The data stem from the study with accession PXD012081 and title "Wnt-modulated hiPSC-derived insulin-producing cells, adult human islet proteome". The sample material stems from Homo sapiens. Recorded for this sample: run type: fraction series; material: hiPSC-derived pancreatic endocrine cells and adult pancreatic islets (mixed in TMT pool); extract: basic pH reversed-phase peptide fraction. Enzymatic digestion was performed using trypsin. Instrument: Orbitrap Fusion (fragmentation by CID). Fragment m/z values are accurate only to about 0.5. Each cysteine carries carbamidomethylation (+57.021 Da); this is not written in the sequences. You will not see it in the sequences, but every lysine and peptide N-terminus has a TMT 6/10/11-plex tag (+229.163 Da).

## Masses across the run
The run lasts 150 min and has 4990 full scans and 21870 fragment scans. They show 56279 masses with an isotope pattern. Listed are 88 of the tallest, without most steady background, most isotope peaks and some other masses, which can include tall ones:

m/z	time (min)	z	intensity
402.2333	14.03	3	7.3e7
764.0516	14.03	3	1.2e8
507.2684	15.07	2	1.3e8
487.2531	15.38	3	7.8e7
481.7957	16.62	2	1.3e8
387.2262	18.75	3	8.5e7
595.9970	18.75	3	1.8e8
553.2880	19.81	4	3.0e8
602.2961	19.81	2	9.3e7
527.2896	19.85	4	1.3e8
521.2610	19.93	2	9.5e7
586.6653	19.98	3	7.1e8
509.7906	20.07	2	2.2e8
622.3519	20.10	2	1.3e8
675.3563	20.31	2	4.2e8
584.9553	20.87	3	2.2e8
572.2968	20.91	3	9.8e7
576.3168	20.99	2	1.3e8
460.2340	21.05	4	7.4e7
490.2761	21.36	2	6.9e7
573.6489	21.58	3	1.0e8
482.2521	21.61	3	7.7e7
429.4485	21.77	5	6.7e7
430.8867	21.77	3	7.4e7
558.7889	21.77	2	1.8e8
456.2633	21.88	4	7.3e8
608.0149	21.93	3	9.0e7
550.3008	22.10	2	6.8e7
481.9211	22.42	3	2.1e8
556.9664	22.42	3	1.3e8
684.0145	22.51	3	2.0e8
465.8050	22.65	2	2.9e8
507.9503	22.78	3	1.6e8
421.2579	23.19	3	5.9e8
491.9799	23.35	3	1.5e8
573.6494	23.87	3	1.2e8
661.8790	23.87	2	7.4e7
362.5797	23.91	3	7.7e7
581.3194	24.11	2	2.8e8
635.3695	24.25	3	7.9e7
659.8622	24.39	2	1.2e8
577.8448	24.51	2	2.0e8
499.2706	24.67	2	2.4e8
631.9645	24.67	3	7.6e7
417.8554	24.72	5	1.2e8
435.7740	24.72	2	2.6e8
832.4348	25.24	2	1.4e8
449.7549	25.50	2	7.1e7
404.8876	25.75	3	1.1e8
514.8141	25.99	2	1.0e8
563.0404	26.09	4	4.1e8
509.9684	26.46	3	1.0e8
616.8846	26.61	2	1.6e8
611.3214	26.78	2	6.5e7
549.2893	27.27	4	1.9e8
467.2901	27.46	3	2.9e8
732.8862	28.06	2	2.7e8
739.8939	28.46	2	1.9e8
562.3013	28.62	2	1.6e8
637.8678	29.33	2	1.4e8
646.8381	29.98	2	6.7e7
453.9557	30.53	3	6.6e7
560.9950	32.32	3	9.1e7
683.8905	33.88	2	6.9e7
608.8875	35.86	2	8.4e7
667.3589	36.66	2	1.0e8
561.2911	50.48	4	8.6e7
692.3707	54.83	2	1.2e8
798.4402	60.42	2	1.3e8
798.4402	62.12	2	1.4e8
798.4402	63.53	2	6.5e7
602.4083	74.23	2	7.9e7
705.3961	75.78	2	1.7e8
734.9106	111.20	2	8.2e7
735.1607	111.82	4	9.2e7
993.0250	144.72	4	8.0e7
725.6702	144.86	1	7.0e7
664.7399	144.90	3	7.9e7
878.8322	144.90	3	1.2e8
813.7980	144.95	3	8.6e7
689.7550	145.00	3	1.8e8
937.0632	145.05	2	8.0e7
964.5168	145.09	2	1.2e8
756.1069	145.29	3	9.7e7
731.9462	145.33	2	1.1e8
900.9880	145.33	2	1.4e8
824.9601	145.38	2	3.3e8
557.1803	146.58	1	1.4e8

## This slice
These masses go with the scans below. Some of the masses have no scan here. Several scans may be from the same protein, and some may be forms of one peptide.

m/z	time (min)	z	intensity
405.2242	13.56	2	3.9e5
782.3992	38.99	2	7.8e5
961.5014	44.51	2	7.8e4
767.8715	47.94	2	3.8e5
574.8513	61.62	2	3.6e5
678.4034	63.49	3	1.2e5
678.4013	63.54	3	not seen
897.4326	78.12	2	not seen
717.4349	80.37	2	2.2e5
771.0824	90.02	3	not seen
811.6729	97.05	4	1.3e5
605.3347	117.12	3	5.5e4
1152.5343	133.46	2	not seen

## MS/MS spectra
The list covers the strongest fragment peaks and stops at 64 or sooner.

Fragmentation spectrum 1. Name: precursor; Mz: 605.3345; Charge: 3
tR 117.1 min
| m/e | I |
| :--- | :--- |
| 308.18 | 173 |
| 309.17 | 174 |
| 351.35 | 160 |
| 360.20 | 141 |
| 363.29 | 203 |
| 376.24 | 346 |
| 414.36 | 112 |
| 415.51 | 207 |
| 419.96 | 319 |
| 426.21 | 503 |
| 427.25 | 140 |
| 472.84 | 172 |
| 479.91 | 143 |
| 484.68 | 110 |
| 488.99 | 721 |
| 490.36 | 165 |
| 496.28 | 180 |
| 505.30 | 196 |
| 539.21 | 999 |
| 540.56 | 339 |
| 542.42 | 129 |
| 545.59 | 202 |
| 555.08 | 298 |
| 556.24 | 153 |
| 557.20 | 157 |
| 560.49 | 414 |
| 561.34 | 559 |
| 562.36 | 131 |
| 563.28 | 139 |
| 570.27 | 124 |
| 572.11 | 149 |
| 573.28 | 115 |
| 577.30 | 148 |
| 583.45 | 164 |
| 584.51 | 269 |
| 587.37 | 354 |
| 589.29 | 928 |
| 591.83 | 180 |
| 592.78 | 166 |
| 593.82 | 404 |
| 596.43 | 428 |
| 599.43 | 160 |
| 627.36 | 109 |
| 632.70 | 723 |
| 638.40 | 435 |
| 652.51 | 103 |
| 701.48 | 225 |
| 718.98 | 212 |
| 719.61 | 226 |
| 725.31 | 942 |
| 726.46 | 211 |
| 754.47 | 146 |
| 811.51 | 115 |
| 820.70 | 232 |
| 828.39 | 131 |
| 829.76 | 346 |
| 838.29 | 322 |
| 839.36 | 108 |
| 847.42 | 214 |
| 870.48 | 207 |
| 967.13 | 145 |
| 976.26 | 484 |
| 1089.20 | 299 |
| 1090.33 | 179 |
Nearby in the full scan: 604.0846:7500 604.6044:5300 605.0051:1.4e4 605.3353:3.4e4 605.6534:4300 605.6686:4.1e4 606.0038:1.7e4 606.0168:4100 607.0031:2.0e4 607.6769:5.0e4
What each peak is: 539.21 y4; 725.31 y5; 488.99 b7 2+; 561.34 b3; 426.21 y3; 638.40 b9 2+; 838.29 y6; 419.96 y6 2+; 820.70 b12 2+; 847.42 b6; 726.46 y5 iso1; 363.29 y5 2+; 545.59 b8 2+; 591.83 y9 2+; 599.43 prec-H2O 3+; 479.91 b7-H2O 2+; 427.25 y3 iso1; 562.36 b3 iso1; 811.51 b12-H2O 2+; 414.36 b2; 484.68 y7 2+; 627.36 y10 2+; 839.36 y6 iso1
Assignment: ALFASQELWLNHR 99%

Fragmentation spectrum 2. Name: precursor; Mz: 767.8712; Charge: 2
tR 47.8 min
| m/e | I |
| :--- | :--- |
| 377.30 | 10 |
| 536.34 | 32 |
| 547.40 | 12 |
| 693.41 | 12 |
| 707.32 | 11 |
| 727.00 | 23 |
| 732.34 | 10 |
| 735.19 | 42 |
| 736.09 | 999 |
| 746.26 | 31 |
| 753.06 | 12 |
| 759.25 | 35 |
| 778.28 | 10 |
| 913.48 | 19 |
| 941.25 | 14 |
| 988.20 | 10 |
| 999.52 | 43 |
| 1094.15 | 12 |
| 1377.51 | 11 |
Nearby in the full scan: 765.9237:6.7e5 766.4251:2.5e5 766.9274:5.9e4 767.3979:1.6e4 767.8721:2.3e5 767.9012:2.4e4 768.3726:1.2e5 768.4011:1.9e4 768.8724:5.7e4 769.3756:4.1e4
What each peak is: 707.32 b4; 778.28 b5
Assignment: FGLCAYM(ox)SQGR 90%

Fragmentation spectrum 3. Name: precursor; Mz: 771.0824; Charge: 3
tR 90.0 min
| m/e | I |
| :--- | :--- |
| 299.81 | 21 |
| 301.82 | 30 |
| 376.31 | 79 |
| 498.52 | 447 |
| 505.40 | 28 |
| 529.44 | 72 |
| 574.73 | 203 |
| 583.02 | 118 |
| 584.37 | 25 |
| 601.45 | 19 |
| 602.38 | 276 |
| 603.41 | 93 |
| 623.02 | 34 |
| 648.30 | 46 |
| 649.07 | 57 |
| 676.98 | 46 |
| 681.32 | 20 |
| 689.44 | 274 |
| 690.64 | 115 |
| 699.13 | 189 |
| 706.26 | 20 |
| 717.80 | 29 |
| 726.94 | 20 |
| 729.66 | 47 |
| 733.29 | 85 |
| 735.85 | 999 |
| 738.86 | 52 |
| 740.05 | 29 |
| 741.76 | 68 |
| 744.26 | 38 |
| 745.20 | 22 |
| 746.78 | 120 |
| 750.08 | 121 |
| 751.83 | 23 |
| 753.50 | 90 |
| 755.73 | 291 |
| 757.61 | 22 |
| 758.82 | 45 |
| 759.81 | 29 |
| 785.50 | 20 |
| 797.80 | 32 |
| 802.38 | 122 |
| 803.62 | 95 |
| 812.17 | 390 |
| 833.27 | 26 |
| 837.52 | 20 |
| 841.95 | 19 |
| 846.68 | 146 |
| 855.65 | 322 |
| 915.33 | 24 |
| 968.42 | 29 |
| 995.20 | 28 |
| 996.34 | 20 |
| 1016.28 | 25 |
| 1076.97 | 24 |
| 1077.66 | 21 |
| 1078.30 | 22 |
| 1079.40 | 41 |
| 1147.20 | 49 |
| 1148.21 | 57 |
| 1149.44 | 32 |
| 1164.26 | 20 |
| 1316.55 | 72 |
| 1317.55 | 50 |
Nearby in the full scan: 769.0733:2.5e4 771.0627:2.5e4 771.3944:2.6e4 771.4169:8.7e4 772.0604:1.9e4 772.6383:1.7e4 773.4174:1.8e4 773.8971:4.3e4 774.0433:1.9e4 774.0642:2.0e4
What each peak is: 498.52 b6 2+; 812.17 b12 2+; 855.65 b13 2+; 755.73 b11 2+; 602.38 y3; 689.44 y4; 574.73 b8-H2O 2+; 699.13 b10 2+; 846.68 y13 2+ or b13-H2O 2+; 802.38 y5; 746.78 b11-H2O 2+ or b11-NH3 2+; 690.64 y4 iso1; 603.41 y3 iso1; 376.31 y1; 648.30 b9 2+; 785.50 y5-NH3
Assignment: FRSPYDGNETLLSPEK 99%

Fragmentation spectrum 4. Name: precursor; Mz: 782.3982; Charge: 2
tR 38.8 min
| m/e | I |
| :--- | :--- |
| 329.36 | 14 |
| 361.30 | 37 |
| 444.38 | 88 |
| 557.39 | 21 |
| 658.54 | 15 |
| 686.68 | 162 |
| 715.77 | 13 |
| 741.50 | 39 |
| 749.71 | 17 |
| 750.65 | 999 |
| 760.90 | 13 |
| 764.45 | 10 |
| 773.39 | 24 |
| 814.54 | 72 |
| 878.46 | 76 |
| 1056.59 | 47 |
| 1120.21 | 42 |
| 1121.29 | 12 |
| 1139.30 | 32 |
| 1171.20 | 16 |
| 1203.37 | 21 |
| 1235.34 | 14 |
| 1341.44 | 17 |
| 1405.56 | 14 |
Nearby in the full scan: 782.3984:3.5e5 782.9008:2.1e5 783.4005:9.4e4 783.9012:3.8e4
What each peak is: 686.68 b4; 444.38 b2; 878.46 y8; 361.30 y3; 773.39 prec-H2O 2+; 557.39 b3; 329.36 b1
Assignment: VDLEP(ox)GTMDSVR 45% or VDLEPGTM(ox)DSVR 45%
These differ only in where the modification sits.

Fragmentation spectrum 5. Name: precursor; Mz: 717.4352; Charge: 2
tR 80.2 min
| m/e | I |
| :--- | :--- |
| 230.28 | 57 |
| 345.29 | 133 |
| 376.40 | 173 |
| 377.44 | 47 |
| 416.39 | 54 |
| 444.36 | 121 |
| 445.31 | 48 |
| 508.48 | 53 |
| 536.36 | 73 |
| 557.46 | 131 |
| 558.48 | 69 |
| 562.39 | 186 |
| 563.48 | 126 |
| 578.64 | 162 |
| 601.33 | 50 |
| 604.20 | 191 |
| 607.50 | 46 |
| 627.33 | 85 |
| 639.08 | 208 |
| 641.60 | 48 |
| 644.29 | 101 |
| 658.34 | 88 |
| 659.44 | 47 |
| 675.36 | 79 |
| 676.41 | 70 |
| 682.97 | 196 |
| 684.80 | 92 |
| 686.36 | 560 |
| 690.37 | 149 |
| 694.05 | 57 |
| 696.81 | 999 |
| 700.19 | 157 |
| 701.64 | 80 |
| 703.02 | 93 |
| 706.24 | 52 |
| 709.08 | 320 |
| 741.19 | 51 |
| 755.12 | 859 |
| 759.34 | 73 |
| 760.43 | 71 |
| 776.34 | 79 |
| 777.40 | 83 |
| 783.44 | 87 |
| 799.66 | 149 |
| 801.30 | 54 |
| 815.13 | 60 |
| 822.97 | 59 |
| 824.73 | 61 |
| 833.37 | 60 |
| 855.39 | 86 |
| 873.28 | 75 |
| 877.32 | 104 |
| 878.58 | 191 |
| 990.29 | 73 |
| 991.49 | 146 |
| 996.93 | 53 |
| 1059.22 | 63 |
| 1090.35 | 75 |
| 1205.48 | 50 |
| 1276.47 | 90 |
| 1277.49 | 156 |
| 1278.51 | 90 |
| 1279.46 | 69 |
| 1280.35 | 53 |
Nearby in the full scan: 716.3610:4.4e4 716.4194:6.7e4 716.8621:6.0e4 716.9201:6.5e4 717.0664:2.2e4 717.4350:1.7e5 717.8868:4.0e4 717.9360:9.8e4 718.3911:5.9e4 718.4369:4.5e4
What each peak is: 562.39 y3; 376.40 y1; 345.29 b1; 557.46 b3; 444.36 b2; 675.36 y4; 416.39 a2; 445.31 b2 iso1; 377.44 y1 iso1
Assignment: DVLTTIGEK 99%

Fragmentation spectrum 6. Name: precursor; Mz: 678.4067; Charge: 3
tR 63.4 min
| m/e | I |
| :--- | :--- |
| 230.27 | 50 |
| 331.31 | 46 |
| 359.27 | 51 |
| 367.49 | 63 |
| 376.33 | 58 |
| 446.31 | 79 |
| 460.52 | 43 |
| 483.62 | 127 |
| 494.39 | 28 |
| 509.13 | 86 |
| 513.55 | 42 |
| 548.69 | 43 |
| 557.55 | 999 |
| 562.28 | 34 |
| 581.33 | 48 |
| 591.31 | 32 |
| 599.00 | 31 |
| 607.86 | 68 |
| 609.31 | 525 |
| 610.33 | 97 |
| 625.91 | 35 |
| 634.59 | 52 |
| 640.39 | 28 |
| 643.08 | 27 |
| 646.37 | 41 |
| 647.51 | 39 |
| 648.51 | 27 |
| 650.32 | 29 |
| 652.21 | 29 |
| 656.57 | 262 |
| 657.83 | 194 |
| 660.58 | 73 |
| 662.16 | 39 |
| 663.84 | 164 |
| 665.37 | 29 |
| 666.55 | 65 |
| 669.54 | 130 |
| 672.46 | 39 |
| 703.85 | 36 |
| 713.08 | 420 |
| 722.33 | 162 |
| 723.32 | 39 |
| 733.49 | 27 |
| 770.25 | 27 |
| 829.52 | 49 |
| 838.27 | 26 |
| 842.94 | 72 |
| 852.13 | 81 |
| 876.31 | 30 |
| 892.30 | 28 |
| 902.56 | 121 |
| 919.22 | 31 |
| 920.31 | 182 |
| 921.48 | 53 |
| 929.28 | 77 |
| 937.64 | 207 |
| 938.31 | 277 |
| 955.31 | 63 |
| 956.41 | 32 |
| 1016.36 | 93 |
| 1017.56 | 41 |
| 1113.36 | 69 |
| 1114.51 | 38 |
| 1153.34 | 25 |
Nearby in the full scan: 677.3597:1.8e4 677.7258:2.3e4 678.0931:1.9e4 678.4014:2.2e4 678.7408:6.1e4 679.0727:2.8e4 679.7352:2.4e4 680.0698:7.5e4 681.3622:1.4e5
What each peak is: 557.55 y6 2+ or b8 2+; 609.31 b3; 713.08 y9 2+; 656.57 y8 2+; 920.31 b6; 722.33 b4; 610.33 b3 iso1; 1016.36 y5; 509.13 b7 2+; 852.13 y11 2+; 607.86 y7 2+; 921.48 b6 iso1; 829.52 b11 2+; 723.32 b4 iso1; 733.49 y2
Assignment: TYDLPTPPGEKK 90%

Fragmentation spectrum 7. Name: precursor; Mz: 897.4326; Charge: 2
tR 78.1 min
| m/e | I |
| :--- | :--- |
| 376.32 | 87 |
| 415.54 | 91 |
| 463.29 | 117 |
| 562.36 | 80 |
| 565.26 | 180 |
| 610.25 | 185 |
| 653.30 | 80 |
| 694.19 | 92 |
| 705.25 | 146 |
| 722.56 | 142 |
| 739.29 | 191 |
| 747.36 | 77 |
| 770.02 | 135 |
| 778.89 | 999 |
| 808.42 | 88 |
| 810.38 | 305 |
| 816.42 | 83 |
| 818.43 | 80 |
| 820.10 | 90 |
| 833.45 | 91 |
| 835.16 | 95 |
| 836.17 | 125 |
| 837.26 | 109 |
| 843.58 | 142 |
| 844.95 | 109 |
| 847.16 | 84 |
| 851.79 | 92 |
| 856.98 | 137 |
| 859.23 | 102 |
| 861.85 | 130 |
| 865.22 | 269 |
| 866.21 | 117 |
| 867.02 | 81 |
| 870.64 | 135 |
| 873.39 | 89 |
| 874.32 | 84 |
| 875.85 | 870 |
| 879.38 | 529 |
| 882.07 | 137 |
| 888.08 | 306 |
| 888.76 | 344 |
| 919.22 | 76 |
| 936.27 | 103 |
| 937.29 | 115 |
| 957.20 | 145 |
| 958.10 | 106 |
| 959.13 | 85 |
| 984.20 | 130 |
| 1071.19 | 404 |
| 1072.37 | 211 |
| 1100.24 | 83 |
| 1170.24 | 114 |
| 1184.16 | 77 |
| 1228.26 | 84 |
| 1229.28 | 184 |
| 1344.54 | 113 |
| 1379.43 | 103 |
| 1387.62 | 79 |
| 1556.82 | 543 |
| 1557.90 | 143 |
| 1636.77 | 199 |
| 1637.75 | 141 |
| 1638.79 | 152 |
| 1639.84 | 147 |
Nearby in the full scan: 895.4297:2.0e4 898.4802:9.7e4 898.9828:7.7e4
What each peak is: 1071.19 y9; 888.76 prec-NH3 2+; 888.08 prec-H2O 2+; 1072.37 y9 iso1; 565.26 y5; 705.25 b4-NH3; 936.27 b6; 835.16 b5; 694.19 y6; 1228.26 b8; 818.43 b5-NH3; 562.36 b3; 919.22 b6-NH3
Assignment: GQFCLTYESAMTR isolated at M+1 75% or another sequence or form 25%

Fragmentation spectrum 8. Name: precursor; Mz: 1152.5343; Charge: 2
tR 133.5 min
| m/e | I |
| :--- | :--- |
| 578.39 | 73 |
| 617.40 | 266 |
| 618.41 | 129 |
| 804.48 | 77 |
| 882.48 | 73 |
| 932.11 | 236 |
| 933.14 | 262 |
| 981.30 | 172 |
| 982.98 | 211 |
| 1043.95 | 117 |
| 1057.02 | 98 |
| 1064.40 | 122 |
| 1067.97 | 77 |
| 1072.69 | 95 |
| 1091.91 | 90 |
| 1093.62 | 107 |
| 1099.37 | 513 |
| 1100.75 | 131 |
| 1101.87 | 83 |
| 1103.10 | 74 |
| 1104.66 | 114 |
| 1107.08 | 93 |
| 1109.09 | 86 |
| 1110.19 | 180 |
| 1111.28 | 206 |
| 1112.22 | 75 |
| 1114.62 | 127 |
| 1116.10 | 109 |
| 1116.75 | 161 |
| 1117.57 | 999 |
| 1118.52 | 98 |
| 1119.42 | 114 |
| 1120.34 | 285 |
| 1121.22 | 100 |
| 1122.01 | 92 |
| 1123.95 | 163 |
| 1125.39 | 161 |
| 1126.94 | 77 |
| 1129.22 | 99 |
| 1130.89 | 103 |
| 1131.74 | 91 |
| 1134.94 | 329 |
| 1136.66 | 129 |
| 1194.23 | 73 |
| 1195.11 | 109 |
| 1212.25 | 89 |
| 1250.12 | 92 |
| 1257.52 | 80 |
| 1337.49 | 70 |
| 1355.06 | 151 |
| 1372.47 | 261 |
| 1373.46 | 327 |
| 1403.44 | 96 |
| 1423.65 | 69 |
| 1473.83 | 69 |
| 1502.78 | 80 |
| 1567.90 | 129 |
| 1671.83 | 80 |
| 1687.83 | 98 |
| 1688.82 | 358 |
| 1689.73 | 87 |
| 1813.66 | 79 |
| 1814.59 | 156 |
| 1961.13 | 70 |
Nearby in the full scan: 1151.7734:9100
What each peak is: 617.40 y5; 1372.47 b10; 932.11 y8; 1110.19 b8; 981.30 b7; 618.41 y5 iso1; 1257.52 b9; 1813.66 y16; 578.39 b3; 1194.23 y10; 882.48 b6
Assignment: NFSCGSVEFDEADLESLR 90%

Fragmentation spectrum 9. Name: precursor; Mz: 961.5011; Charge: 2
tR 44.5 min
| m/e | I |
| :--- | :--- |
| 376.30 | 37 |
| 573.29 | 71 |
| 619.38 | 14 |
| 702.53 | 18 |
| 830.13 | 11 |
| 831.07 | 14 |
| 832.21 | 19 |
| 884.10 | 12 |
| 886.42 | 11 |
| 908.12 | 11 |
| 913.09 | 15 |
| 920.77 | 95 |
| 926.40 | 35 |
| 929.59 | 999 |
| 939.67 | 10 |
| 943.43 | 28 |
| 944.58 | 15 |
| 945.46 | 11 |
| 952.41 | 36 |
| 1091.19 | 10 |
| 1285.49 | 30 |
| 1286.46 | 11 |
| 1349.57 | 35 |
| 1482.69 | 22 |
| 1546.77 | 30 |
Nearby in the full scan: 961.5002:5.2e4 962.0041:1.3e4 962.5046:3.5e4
What each peak is: 573.29 b3; 376.30 y1; 952.41 prec-H2O 2+; 1349.57 y9; 1285.49 b9-H2O; 619.38 y3
Assignment: EVDEQM(ox)LNVQN(deam)K 80% or EVDEQM(ox)LNVQ(deam)NK 15%
These differ only in where the modification sits.

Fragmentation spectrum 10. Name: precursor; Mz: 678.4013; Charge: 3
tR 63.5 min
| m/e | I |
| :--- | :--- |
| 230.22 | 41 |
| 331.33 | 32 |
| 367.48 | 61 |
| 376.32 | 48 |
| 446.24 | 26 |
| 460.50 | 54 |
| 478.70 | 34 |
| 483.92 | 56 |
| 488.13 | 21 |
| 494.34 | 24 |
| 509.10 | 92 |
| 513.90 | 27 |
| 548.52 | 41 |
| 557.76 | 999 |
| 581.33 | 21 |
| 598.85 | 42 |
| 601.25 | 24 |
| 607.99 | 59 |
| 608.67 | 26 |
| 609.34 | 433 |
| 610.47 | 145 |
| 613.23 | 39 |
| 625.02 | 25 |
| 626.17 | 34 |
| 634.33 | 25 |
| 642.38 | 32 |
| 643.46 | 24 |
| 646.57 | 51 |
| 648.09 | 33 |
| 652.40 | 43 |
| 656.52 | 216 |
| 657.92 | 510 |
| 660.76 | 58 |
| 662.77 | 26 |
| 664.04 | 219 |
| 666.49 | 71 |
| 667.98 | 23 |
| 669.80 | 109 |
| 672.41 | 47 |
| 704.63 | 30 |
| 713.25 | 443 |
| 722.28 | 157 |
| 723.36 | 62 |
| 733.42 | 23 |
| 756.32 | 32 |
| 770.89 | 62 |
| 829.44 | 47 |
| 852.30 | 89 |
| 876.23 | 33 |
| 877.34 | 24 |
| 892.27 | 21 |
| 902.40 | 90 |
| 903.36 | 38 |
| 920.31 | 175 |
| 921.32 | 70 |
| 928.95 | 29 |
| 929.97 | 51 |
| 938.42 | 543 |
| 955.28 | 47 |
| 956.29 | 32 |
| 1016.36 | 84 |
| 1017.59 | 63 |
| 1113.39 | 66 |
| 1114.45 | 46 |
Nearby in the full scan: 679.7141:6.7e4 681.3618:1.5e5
The same precursor as scan 6 and at about the same time. Shared peaks include that scan's b7 2+, b11 2+, y2, y5, y7 2+, y8 2+, y9 2+ and y11 2+.
What each peak is: 557.76 b8 2+ or y6 2+; 713.25 y9 2+; 609.34 b3; 656.52 y8 2+; 920.31 b6; 722.28 b4; 610.47 b3 iso1; 509.10 b7 2+; 902.40 y4-NH3 or b6-H2O; 852.30 y11 2+; 1016.36 y5; 921.32 b6 iso1; 723.36 b4 iso1; 607.99 y7 2+; 829.44 b11 2+; 494.34 b2; 733.42 y2
Assignment: TYDLPTPPGEKK 99%

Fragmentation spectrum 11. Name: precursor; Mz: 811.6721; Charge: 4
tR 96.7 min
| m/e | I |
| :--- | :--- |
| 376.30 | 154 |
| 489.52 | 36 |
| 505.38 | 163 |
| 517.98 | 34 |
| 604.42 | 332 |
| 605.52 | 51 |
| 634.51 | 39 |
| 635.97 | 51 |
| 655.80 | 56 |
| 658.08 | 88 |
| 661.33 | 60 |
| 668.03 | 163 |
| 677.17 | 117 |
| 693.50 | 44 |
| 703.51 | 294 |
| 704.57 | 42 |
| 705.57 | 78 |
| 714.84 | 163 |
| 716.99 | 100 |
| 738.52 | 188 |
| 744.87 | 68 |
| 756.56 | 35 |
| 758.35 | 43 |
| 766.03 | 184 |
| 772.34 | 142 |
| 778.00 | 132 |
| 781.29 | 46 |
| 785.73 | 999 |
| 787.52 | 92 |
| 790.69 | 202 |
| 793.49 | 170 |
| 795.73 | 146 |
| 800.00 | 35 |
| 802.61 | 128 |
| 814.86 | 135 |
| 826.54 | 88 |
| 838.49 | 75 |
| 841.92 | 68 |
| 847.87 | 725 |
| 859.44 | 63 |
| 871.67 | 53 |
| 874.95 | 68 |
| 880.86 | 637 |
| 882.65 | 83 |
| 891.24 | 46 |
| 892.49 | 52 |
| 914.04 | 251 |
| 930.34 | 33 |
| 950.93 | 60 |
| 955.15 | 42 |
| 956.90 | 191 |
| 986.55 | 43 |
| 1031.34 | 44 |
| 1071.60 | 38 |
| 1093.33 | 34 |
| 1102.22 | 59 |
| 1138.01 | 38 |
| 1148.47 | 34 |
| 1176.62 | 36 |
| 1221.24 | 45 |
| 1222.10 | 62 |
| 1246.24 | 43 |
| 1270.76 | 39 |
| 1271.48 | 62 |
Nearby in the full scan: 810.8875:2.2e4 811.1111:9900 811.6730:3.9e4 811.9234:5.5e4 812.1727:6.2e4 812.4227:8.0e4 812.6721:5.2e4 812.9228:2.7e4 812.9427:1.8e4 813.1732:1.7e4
What each peak is: 847.87 b21 3+; 880.86 b22 3+; 604.42 y3; 703.51 y4; 914.04 b23 3+; 956.90 b24 3+ or y24 3+; 738.52 b18 3+; 668.03 b9 2+; 505.38 y2; 714.84 b17 3+; 376.30 y1; 772.34 b19 3+; 814.86 b20 3+; 802.61 y5; 677.17 b16 3+; 658.08 b15 3+; 882.65 b13 2+; 605.52 y3 iso1; 986.55 b15 2+; 704.57 y4 iso1; 1071.60 b17 2+
Assignment: M(ox)RGETTLWNPGCDHAGIATQVVVEK 99%

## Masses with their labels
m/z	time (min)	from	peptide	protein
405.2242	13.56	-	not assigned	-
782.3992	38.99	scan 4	VDLEP(ox)GTMDSVR (site uncertain)	TUBB2A (or a close relative)
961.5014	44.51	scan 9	EVDEQM(ox)LNVQN(deam)K (site uncertain)	TUBB2A (or a close relative)
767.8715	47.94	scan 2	FGLCAYM(ox)SQGR	VARS1
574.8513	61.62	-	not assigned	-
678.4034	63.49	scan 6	TYDLPTPPGEKK	VARS1
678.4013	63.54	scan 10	TYDLPTPPGEKK	VARS1
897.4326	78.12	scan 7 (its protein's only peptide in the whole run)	GQFCLTYESAMTR isolated at M+1 (uncertain)	CPT1C, if the peptide is right (rests on one peptide)
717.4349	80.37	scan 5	DVLTTIGEK	TCP11L1
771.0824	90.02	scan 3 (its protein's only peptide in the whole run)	FRSPYDGNETLLSPEK	QTRT1 (rests on one peptide)
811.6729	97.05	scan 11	M(ox)RGETTLWNPGCDHAGIATQVVVEK	VARS1
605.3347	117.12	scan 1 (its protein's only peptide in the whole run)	ALFASQELWLNHR	ZNF574 (rests on one peptide)
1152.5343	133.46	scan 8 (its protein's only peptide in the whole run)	NFSCGSVEFDEADLESLR	PHLDB2 (rests on one peptide)

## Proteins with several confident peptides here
- Scans 2, 6, 10 and 11: 3 peptides of Valine--tRNA ligase (VARS1, P26640). These scans cover residues 279-290, 370-394 and 924-934 of its 1264 residues.
- Scans 4 and 9: 2 peptides of Tubulin beta-2A chain (TUBB2A, Q13885). These scans cover residues 66-77 and 325-336 of its 445 residues. Each could also come from a close relative.